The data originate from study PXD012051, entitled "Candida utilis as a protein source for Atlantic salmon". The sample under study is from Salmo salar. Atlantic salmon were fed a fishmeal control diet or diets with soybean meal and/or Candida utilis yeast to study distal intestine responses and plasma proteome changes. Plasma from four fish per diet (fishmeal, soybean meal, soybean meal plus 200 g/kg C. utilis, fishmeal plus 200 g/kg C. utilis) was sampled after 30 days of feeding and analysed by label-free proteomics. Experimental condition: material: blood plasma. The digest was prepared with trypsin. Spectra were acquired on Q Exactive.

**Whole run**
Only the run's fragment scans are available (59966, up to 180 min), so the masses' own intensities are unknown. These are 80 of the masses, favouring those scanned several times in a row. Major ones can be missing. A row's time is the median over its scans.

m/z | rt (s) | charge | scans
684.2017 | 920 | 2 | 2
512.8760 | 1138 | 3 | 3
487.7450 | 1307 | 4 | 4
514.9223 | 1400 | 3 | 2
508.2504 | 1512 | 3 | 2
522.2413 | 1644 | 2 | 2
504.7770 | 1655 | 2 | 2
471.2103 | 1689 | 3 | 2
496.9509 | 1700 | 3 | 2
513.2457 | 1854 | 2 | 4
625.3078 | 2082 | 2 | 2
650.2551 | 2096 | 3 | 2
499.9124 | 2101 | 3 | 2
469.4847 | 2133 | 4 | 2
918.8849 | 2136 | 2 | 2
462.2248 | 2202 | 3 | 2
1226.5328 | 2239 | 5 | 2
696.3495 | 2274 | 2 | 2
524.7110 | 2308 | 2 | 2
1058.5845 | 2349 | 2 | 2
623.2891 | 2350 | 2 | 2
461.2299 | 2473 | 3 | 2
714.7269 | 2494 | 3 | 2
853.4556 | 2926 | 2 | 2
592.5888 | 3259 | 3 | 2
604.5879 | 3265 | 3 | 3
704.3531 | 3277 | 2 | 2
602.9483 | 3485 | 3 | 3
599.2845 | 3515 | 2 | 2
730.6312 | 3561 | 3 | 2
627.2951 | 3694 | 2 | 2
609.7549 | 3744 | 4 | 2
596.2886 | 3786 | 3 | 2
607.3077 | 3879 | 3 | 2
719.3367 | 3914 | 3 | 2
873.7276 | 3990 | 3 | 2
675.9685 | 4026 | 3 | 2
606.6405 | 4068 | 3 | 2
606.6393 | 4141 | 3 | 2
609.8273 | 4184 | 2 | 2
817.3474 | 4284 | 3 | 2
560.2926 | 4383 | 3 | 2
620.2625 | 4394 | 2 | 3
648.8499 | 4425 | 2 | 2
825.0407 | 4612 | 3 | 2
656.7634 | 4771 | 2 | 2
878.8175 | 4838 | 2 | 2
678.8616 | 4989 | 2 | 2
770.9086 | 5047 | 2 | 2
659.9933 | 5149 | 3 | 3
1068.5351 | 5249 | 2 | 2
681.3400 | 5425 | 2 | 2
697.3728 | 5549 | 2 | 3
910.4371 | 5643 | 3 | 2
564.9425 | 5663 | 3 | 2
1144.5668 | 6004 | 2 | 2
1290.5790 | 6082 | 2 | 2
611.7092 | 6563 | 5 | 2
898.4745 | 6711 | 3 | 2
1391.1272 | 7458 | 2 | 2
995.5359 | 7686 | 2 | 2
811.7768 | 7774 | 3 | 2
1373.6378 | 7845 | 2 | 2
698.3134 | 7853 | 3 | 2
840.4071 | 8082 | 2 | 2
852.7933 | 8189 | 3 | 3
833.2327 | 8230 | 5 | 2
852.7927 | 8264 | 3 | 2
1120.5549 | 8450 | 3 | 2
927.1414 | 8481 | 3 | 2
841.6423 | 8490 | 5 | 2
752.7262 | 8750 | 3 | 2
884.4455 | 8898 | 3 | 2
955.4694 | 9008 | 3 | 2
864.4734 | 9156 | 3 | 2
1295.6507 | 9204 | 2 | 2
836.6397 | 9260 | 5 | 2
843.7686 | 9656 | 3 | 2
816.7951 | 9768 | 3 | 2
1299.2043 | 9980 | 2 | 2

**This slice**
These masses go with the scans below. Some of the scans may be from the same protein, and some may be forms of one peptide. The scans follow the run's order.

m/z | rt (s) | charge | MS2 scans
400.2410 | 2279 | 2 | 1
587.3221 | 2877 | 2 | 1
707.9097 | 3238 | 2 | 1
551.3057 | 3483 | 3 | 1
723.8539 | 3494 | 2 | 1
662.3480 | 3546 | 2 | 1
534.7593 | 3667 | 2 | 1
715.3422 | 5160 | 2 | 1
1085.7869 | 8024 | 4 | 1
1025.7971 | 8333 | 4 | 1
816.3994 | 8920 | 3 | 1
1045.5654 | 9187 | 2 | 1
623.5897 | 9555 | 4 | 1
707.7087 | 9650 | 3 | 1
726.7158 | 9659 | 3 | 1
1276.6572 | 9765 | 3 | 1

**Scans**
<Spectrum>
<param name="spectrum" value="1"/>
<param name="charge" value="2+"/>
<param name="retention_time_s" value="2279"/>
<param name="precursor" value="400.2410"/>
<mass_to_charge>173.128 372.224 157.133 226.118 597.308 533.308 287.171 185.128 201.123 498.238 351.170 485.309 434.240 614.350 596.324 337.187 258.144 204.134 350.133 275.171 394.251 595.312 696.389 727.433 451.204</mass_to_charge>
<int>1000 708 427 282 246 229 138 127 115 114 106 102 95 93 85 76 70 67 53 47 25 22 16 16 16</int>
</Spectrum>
Ion assignments: 275.171 -> y2 | 372.224 -> y3 | 485.309 -> y4 | 614.350 -> y5 | 727.433 -> y6 | 185.128 -> b2 | 258.144 -> y2-NH3 | 157.133 -> a2
Matches:
  ALEIPQK as its M+1 isotope	0.99

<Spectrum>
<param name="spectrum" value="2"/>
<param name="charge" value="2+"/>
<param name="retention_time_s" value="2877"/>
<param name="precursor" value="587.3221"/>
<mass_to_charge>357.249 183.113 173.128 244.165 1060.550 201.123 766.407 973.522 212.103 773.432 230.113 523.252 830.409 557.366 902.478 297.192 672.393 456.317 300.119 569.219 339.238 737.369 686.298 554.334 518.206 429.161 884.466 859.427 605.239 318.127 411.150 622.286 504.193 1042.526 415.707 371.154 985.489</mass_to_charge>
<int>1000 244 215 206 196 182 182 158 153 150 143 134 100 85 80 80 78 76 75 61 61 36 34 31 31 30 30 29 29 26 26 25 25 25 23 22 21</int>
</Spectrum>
Ion assignments: 357.249 -> y3 | 456.317 -> y4 | 557.366 -> y5 | 672.393 -> y6 | 773.432 -> y7 | 902.478 -> y8 | 973.522 -> y9 | 1060.550 -> y10 | 201.123 -> b2 | 339.238 -> y3-H2O | 884.466 -> y8-H2O | 183.113 -> b2-H2O | 173.128 -> a2 | 244.165 -> a3 | 300.119 -> int(TDT-H2O) | 318.127 -> int(TDT)
Matches:
  ISAETDTVPLK	0.99

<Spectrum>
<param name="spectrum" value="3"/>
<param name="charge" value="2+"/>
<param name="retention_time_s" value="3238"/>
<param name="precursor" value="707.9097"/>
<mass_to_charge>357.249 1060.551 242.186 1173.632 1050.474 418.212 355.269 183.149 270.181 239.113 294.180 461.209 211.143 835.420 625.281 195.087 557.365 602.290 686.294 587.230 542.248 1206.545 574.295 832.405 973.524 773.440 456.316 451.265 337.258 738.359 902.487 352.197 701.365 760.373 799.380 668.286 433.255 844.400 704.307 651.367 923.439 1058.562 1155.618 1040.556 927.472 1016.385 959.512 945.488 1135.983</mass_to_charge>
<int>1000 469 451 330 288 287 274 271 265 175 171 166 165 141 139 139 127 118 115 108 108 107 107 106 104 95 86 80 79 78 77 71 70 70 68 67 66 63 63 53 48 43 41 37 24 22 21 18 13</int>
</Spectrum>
Relative to scan 2, the neutral mass is about 241.18 Da heavier. Shared peaks include that scan's y3, y4, y5, y7, y8, y9 and y10.
Ion assignments: 357.249 -> y3 | 456.316 -> y4 | 557.365 -> y5 | 773.440 -> y7 | 902.487 -> y8 | 973.524 -> y9 | 1060.551 -> y10 | 1173.632 -> y11 | 651.367 -> y12(2+) | 242.186 -> b2 | 355.269 -> b3 | 1058.562 -> b10 | 1155.618 -> b11 | 337.258 -> b3-H2O | 1040.556 -> b10-H2O | 183.149 -> int(PL-CO) | 211.143 -> int(PL)
Matches:
  LKISAETDTVPLK	0.99

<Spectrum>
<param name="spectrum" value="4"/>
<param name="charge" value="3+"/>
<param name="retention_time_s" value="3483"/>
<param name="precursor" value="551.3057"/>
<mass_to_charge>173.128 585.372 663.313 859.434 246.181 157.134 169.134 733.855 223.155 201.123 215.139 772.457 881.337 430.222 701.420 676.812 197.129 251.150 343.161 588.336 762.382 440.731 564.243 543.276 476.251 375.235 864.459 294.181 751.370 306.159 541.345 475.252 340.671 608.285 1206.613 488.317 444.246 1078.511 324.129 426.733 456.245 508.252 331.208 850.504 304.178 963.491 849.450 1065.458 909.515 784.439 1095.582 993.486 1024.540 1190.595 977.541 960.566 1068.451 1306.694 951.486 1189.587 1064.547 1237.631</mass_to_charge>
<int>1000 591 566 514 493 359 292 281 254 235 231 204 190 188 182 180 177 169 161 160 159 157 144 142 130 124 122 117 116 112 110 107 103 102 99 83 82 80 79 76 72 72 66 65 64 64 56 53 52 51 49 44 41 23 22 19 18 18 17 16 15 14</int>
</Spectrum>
Ion assignments: 246.181 -> y2 | 475.252 -> y4 | 588.336 -> y5 | 701.420 -> y6 | 772.457 -> y7 | 909.515 -> y8 | 1024.540 -> y9 | 1095.582 -> y10 | 201.123 -> b2 | 444.246 -> b4 | 440.731 -> b8(2+) | 951.486 -> b9 | 476.251 -> b9(2+) | 173.128 -> a2 | 324.129 -> int(ADH) | 343.161 -> int(LND) | 456.245 -> int(ILND)
Matches:
  TVKDIADHAILNDVK	0.99

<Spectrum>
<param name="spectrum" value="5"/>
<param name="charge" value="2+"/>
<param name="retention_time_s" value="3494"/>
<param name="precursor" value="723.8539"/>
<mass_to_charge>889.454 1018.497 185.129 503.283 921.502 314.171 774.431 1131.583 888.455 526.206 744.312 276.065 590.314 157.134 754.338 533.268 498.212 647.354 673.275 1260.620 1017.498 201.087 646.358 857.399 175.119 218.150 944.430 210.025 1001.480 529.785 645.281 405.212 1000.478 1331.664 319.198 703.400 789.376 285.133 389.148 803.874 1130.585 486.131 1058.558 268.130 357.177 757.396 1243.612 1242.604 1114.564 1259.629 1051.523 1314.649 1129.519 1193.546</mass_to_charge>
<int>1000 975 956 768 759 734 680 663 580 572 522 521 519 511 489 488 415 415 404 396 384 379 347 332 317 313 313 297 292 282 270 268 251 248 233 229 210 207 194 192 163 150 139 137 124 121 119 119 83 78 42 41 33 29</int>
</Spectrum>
Ion assignments: 218.150 -> y2 | 319.198 -> y3 | 503.283 -> y5 | 590.314 -> y6 | 703.400 -> y7 | 774.431 -> y8 | 921.502 -> y9 | 1058.558 -> y10 | 529.785 -> y10(2+) | 276.065 -> b2 | 389.148 -> b3 | 526.206 -> b4 | 673.275 -> b5 | 744.312 -> b6 | 857.399 -> b7 | 944.430 -> b8 | 498.212 -> a4 | 645.281 -> a5 | 357.177 -> int(PSTA)
Matches:
  C(+57.02)DLHFAISPSTAK	0.99

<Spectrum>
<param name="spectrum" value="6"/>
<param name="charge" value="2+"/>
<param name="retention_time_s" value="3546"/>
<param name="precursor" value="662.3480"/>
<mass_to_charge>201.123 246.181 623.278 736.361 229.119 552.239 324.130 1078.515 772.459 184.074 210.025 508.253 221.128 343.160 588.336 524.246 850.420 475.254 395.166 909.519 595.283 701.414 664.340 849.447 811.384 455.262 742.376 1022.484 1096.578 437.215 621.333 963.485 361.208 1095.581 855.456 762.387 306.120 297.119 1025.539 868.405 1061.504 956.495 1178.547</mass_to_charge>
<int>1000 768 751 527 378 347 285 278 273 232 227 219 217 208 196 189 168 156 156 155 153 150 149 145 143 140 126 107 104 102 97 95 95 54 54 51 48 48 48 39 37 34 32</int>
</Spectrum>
Compared with scan 4, this peptide measures about 328.21 Da lighter. The peaks in common include that scan's y2, y4, y5, y6, y7, y8 and y10. Shifted by that mass: scan 4's b9 to 623.278 (b6 here).
Ion assignments: 246.181 -> y2 | 361.208 -> y3 | 475.254 -> y4 | 588.336 -> y5 | 701.414 -> y6 | 772.459 -> y7 | 909.519 -> y8 | 455.262 -> y8(2+) | 1095.581 -> y10 | 229.119 -> b2 | 552.239 -> b5 | 623.278 -> b6 | 736.361 -> b7 | 849.447 -> b8 | 963.485 -> b9 | 1078.515 -> b10 | 201.123 -> a2 | 524.246 -> a5 | 595.283 -> a6 | 324.130 -> int(ADH) | 343.160 -> int(LND) | 395.166 -> int(ADHA) | 437.215 -> int(IADH)
Matches:
  DIADHAILNDVK	0.99

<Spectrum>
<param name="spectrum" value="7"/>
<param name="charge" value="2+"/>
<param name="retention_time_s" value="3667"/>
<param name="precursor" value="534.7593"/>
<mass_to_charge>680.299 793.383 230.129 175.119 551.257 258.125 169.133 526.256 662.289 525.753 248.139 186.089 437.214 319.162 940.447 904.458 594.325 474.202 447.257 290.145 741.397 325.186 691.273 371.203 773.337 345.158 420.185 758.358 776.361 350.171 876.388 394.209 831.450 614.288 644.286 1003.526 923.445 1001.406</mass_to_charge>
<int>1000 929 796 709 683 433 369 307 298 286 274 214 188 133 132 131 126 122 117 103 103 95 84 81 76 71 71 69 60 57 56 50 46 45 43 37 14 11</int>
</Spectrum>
Ion assignments: 175.119 -> y1 | 290.145 -> y2 | 437.214 -> y3 | 551.257 -> y4 | 680.299 -> y5 | 793.383 -> y6 | 940.447 -> y7 | 420.185 -> y3-NH3 | 662.289 -> y5-H2O | 776.361 -> y6-NH3 | 258.125 -> b2-H2O | 614.288 -> b5-H2O | 876.388 -> b7-H2O | 248.139 -> a2 | 525.753 -> prec-H2O(2+) | 526.256 -> prec-H2O(2+)+i
Matches:
  QFIENFDR	0.99

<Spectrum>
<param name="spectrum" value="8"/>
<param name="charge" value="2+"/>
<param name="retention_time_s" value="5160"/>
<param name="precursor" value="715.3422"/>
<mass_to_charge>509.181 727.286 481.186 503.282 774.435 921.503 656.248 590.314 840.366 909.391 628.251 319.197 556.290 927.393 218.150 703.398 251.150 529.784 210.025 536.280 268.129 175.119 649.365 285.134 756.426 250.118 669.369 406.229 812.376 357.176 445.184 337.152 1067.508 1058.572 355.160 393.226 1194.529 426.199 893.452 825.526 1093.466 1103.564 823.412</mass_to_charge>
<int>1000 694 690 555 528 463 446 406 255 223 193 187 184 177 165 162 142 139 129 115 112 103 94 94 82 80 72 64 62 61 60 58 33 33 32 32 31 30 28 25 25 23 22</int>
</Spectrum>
Against scan 5, this peptide measures about 17.02 Da lighter. Shared peaks include that scan's y3, y5, y6, y7, y8, y9, y10 and y10(2+). Moved by the same mass: that scan's b4 to 509.181, b5 to 656.248, b6 to 727.286, b7 to 840.366.
Ion assignments: 218.150 -> y2 | 319.197 -> y3 | 406.229 -> y4 | 503.282 -> y5 | 590.314 -> y6 | 703.398 -> y7 | 774.435 -> y8 | 921.503 -> y9 | 1058.572 -> y10 | 529.784 -> y10(2+) | 509.181 -> b4 | 656.248 -> b5 | 727.286 -> b6 | 840.366 -> b7 | 756.426 -> y8-H2O | 909.391 -> b8-H2O | 1093.466 -> b10-H2O | 1194.529 -> b11-H2O | 481.186 -> a4 | 628.251 -> a5 | 812.376 -> a7 | 251.150 -> int(LH) | 285.134 -> int(HF) | 357.176 -> int(PSTA)
Matches:
  C(+39.99)DLHFAISPSTAK	0.70
  something unlisted	0.30

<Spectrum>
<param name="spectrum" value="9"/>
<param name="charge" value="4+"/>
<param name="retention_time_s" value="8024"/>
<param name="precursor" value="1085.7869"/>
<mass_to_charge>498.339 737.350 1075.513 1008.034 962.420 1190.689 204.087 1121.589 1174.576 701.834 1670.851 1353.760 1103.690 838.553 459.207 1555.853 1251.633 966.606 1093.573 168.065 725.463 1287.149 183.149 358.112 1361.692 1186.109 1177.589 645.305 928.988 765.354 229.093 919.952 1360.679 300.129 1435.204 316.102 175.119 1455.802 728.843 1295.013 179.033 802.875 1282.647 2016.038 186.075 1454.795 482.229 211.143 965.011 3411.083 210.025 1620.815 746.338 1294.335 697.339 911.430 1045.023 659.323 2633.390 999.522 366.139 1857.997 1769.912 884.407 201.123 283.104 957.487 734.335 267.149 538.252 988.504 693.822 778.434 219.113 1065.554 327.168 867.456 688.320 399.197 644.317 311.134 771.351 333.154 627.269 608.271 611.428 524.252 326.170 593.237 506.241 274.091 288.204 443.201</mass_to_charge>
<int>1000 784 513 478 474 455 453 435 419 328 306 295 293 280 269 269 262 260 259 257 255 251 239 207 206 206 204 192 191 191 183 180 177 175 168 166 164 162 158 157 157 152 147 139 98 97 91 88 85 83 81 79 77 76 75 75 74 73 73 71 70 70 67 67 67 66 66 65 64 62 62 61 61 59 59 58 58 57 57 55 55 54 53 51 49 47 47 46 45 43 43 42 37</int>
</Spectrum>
Ion assignments: 175.119 -> y1 | 288.204 -> y2 | 498.339 -> y4 | 611.428 -> y5 | 725.463 -> y6 | 838.553 -> y7 | 966.606 -> y8 | 1103.690 -> y9 | 1190.689 -> y10 | 1353.760 -> y11 | 1454.795 -> y12 | 1555.853 -> y13 | 778.434 -> y13(2+) | 928.988 -> y16(2+) | 1008.034 -> y18(2+) | 1121.589 -> y21(2+) | 1186.109 -> y22(2+) | 1251.633 -> y23(2+) | 1287.149 -> y24(2+) | 1360.679 -> y25(2+) | 482.229 -> b5 | 645.305 -> b6 | 746.338 -> b7 | 962.420 -> b9 | 1075.513 -> b10 | 538.252 -> b10(2+) | 1174.576 -> b11 | 701.834 -> b13(2+) | 737.350 -> b14(2+) | 884.407 -> b16(2+) | 919.952 -> b17(2+) | 999.522 -> y18-NH3(2+) | 1177.589 -> y22-NH3(2+) | 327.168 -> b4-H2O | 728.843 -> b14-NH3(2+) | 911.430 -> b17-NH3(2+) | 183.149 -> int(IP-CO) | 201.123 -> int(IS) | 211.143 -> int(IP) | 219.113 -> int(AF) | 229.093 -> int(NN) | 300.129 -> int(NNA) | 333.154 -> int(NAF) | 399.197 -> int(VNNA) | 1455.802 -> y12+i
Matches:
  ATTAHYTTDIVNNAFFAMEGGISASVDTTYSHQINIPILR	0.99

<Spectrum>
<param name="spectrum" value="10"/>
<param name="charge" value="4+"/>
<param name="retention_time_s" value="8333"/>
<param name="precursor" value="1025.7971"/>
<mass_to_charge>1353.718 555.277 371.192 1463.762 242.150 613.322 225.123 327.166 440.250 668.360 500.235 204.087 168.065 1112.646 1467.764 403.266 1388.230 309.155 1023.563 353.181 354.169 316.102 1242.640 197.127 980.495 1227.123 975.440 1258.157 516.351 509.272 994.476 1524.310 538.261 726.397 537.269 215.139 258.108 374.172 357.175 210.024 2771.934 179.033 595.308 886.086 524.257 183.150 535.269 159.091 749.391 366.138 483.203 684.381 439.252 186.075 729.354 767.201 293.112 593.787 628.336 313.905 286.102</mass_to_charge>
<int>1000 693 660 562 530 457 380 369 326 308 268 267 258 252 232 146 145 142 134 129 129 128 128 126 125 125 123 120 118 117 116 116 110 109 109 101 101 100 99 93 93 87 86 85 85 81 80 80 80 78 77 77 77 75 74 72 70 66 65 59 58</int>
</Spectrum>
Ion assignments: 403.266 -> y3 | 516.351 -> y4 | 980.495 -> y8 | 1463.762 -> y13 | 242.150 -> b2 | 371.192 -> b3 | 613.322 -> b5 | 726.397 -> b6 | 225.123 -> b2-NH3 | 353.181 -> b3-H2O | 354.169 -> b3-NH3 | 595.308 -> b5-H2O | 309.155 -> int(PTQ-H2O) | 327.166 -> int(PTQ) | 357.175 -> int(QLD) | 374.172 -> int(PEF) | 439.252 -> int(LDIP) | 440.250 -> int(IPTQ) | 500.235 -> int(QEIE) | 555.277 -> int(PTQLD) | 668.360 -> int(PTQLDI)
Matches:
  IQEIEIPTQLDIPEFTILGFHTVPATTISFDDIKQK as its M+2 isotope	0.55
  something unlisted	0.45

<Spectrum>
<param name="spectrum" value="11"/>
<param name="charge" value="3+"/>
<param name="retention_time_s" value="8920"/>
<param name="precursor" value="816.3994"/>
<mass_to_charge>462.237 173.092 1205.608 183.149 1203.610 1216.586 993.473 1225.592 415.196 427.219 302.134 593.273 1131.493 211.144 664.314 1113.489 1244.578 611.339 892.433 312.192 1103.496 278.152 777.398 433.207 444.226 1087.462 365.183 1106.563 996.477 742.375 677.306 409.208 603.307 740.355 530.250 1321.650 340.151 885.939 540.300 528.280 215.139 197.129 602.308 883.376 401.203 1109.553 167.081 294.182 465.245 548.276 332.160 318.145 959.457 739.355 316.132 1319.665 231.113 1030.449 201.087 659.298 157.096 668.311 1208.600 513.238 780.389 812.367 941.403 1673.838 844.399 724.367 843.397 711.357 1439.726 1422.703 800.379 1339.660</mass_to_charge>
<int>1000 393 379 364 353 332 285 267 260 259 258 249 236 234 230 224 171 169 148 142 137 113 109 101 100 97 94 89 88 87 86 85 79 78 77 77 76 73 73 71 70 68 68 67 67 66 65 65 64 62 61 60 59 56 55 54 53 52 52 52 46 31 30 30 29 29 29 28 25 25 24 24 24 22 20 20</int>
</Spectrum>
Ion assignments: no ion series assigned
Matches: no confident match

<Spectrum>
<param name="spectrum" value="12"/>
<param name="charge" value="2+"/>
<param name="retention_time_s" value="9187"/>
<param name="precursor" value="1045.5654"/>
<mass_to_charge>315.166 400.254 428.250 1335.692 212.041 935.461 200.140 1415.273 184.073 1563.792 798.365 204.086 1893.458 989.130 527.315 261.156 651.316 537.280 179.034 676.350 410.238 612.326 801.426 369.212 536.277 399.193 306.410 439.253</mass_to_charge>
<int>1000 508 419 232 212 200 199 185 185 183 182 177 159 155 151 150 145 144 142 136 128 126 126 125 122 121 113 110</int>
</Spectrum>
Ion assignments: 261.156 -> y2 | 536.277 -> y4 | 651.316 -> y5 | 798.365 -> y6 | 1335.692 -> y11 | 1563.792 -> y13 | 315.166 -> b3 | 428.250 -> b4 | 527.315 -> b5 | 410.238 -> b4-H2O | 400.254 -> a4 | 439.253 -> int(IDPI)
Matches:
  SLNIVIDPIEVVFDFQNK	0.90

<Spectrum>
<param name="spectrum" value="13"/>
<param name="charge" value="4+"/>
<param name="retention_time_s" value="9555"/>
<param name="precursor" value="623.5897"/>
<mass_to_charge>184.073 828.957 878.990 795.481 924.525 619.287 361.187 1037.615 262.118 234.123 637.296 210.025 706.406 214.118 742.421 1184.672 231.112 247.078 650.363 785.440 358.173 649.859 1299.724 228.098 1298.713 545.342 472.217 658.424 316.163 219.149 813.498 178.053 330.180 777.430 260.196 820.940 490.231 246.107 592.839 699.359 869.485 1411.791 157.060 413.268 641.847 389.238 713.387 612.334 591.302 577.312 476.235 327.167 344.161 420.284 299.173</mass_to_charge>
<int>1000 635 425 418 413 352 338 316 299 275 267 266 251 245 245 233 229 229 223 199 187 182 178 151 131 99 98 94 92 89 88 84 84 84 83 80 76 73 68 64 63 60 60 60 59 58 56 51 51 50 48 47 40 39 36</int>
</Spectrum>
Ion assignments: 260.196 -> y2 | 389.238 -> y3 | 545.342 -> y4 | 658.424 -> y5 | 795.481 -> y6 | 924.525 -> y7 | 1037.615 -> y8 | 1184.672 -> y9 | 592.839 -> y9(2+) | 1298.713 -> y10 | 649.859 -> y10(2+) | 1411.791 -> y11 | 706.406 -> y11(2+) | 785.440 -> y13(2+) | 828.957 -> y14(2+) | 490.231 -> b4 | 637.296 -> b5 | 869.485 -> y15-H2O(2+) | 358.173 -> b3-H2O | 472.217 -> b4-H2O | 619.287 -> b5-H2O | 214.118 -> int(VN) | 228.098 -> int(SSA-H2O) | 234.123 -> int(NF-CO) | 246.107 -> int(SSA) | 262.118 -> int(NF) | 299.173 -> int(ALN) | 361.187 -> int(FVN) | 650.363 -> y10(2+)+i | 1299.724 -> y10+i
Matches:
  EFVNFVVSSALNFIEHLREIK	0.99

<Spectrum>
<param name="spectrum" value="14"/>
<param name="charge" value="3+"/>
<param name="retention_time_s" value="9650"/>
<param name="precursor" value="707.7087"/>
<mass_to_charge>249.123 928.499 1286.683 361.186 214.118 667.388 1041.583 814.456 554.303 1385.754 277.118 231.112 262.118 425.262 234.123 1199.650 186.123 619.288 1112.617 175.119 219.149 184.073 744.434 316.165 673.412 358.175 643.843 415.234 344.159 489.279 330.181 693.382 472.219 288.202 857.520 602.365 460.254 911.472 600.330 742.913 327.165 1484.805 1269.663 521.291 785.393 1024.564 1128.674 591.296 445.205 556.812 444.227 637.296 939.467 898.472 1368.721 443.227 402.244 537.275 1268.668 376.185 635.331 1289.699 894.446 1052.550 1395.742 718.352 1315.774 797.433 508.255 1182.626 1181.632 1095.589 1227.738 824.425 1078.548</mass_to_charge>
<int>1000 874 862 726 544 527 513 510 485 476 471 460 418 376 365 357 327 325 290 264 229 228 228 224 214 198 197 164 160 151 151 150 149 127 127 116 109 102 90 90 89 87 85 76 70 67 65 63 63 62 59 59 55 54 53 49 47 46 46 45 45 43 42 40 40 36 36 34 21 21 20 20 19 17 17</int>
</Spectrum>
Relative to scan 13, this peptide measures about 370.23 Da lighter. Recurring here: scan 13's b5. Moved by the same mass: scan 13's y4 to 175.119 (y1 here), y5 to 288.202 (y2 here), y6 to 425.262 (y3 here), y7 to 554.303 (y4 here), y8 to 667.388 (y5 here).
Ion assignments: 175.119 -> y1 | 288.202 -> y2 | 425.262 -> y3 | 554.303 -> y4 | 667.388 -> y5 | 814.456 -> y6 | 928.499 -> y7 | 1041.583 -> y8 | 521.291 -> y8(2+) | 1112.617 -> y9 | 556.812 -> y9(2+) | 1199.650 -> y10 | 600.330 -> y10(2+) | 1286.683 -> y11 | 643.843 -> y11(2+) | 1385.754 -> y12 | 693.382 -> y12(2+) | 742.913 -> y13(2+) | 277.118 -> b2 | 376.185 -> b3 | 637.296 -> b5 | 537.275 -> y4-NH3 | 797.433 -> y6-NH3 | 911.472 -> y7-NH3 | 1024.564 -> y8-NH3 | 1095.589 -> y9-NH3 | 1181.632 -> y10-H2O | 1182.626 -> y10-NH3 | 1268.668 -> y11-H2O | 1269.663 -> y11-NH3 | 635.331 -> y11-NH3(2+) | 1368.721 -> y12-NH3 | 358.175 -> b3-H2O | 472.219 -> b4-H2O | 619.288 -> b5-H2O | 718.352 -> b6-H2O | 249.123 -> a2 | 234.123 -> int(NF-CO) | 262.118 -> int(NF) | 460.254 -> int(VNFV)
Matches:
  EFVNFVVSSALNFIEHLR	0.99
Probable co-eluting peptide: NVFFSPLSVSLALAALSVGAR [z=3] - 214.118 -> b2 | 361.186 -> b3 | 402.244 -> y4 | 489.279 -> y5 | 508.255 -> b4 | 602.365 -> y6 | 744.434 -> y8 | 857.520 -> y9 | 1078.548 -> b10 | 1128.674 -> y12 | 1227.738 -> y13

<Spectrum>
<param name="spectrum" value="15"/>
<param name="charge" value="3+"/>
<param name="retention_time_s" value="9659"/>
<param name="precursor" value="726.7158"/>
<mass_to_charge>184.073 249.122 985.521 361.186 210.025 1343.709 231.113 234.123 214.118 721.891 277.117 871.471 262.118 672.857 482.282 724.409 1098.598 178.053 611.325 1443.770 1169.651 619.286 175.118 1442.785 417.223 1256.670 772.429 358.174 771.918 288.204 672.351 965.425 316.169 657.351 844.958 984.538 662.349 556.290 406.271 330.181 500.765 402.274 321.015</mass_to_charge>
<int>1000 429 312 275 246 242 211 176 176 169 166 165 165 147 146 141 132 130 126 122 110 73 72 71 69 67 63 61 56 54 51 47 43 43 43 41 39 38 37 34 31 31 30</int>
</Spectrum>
Against scan 14, this peptide measures about 57.02 Da heavier. Shared peaks include scan 14's b2, y1 and y2. Moved by the same mass: scan 14's y3 to 482.282, y4 to 611.325, y5 to 724.409, y6 to 871.471, y7 to 985.521.
Ion assignments: 175.118 -> y1 | 288.204 -> y2 | 482.282 -> y3 | 611.325 -> y4 | 724.409 -> y5 | 871.471 -> y6 | 985.521 -> y7 | 1098.598 -> y8 | 1169.651 -> y9 | 1256.670 -> y10 | 1343.709 -> y11 | 672.351 -> y11(2+) | 1442.785 -> y12 | 721.891 -> y12(2+) | 844.958 -> y14(2+) | 277.117 -> b2 | 358.174 -> b3-H2O | 619.286 -> b5-H2O | 249.122 -> a2 | 214.118 -> int(VN) | 234.123 -> int(NF-CO) | 262.118 -> int(NF) | 361.186 -> int(FVN)
Matches:
  EFVNFVVSSALNFIEH(+57.02)LR	0.90

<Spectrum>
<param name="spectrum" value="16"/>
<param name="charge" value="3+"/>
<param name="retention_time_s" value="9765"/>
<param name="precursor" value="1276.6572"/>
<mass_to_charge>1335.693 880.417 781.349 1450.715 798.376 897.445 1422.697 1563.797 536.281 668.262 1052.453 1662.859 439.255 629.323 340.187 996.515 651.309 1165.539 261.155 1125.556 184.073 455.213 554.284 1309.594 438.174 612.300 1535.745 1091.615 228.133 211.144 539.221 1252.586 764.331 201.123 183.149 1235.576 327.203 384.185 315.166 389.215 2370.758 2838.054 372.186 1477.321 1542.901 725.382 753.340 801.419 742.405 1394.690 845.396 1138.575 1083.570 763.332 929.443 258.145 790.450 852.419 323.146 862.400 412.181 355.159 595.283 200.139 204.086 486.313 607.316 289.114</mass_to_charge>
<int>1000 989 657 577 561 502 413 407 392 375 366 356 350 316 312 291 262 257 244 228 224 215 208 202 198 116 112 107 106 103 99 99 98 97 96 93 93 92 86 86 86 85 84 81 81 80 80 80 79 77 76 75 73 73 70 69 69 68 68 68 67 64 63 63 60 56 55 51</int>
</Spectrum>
Ion assignments: 261.155 -> y2 | 389.215 -> y3 | 536.281 -> y4 | 651.309 -> y5 | 798.376 -> y6 | 897.445 -> y7 | 996.515 -> y8 | 1125.556 -> y9 | 1335.693 -> y11 | 1450.715 -> y12 | 1563.797 -> y13 | 1662.859 -> y14 | 323.146 -> b3 | 438.174 -> b4 | 539.221 -> b5 | 668.262 -> b6 | 781.349 -> b7 | 880.417 -> b8 | 1052.453 -> b10 | 1165.539 -> b11 | 1252.586 -> b12 | 1309.594 -> b13 | 1422.697 -> b14 | 1535.745 -> b15 | 372.186 -> y3-NH3 | 554.284 -> y9-H2O(2+) | 763.332 -> b7-H2O | 764.331 -> b7-NH3 | 862.400 -> b8-H2O | 1235.576 -> b12-NH3 | 852.419 -> a8 | 1394.690 -> a14 | 183.149 -> int(PI-CO) | 200.139 -> int(LN-CO) | 201.123 -> int(LS) | 211.144 -> int(PI) | 228.133 -> int(LN) | 258.145 -> int(LSG) | 289.114 -> int(SNS) | 315.166 -> int(LSN) | 327.203 -> int(NIV) | 340.187 -> int(PIE) | 439.255 -> int(IDPI) | 455.213 -> int(DPIE)
Matches:
  ANHDTELVGDLSGILSNSLNIVIDPIEVVFDFQNK as its M+2 isotope	0.85
  ANHDTELVGDLSGILSN(+0.98)SLNIVIDPIEVVFDFQNK as its M+1 isotope	0.10
  ANHDTELVGDLSGILSNSLN(+0.98)IVIDPIEVVFDFQNK as its M+1 isotope	0.05
A deamidated peptide is hard to tell from a heavier isotope of the unmodified one.

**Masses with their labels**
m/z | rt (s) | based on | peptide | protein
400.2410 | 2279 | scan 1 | ALEIPQK as its M+1 isotope | apobb.1
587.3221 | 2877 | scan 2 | ISAETDTVPLK | apobb.1
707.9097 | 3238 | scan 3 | LKISAETDTVPLK | apobb.1
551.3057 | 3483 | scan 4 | TVKDIADHAILNDVK | apobb.1
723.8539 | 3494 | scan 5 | C(+57.02)DLHFAISPSTAK | apobb.1
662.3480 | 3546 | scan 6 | DIADHAILNDVK | apobb.1
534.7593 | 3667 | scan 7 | QFIENFDR | apobb.1
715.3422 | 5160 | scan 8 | C(+39.99)DLHFAISPSTAK (uncertain) | apobb.1, if the peptide is right
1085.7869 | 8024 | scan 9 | ATTAHYTTDIVNNAFFAMEGGISASVDTTYSHQINIPILR | apobb.1
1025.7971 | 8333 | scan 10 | IQEIEIPTQLDIPEFTILGFHTVPATTISFDDIKQK as its M+2 isotope (uncertain) | apobb.1, if the peptide is right
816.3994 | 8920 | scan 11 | unknown | -
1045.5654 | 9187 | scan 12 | SLNIVIDPIEVVFDFQNK | apobb.1
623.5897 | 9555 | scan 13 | EFVNFVVSSALNFIEHLREIK | apobb.1
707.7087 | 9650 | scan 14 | EFVNFVVSSALNFIEHLR | apobb.1
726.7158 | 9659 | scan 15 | EFVNFVVSSALNFIEH(+57.02)LR | apobb.1
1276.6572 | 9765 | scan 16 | ANHDTELVGDLSGILSNSLNIVIDPIEVVFDFQNK as its M+2 isotope | apobb.1

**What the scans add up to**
- Scans 1, 2, 3, 4, 5, 6, 7, 9, 12, 13, 14, 15 and 16: 12 peptides of Apolipoprotein B-100 isoform X1 (apobb.1, A0A1S3M8X5). These scans cover residues 2143-2150, 2323-2329, 2335-2355, 2362-2376, 2702-2741, 2782-2807 and 2857-2891 of its 3630 residues. Scans 8 and 10 may belong here too.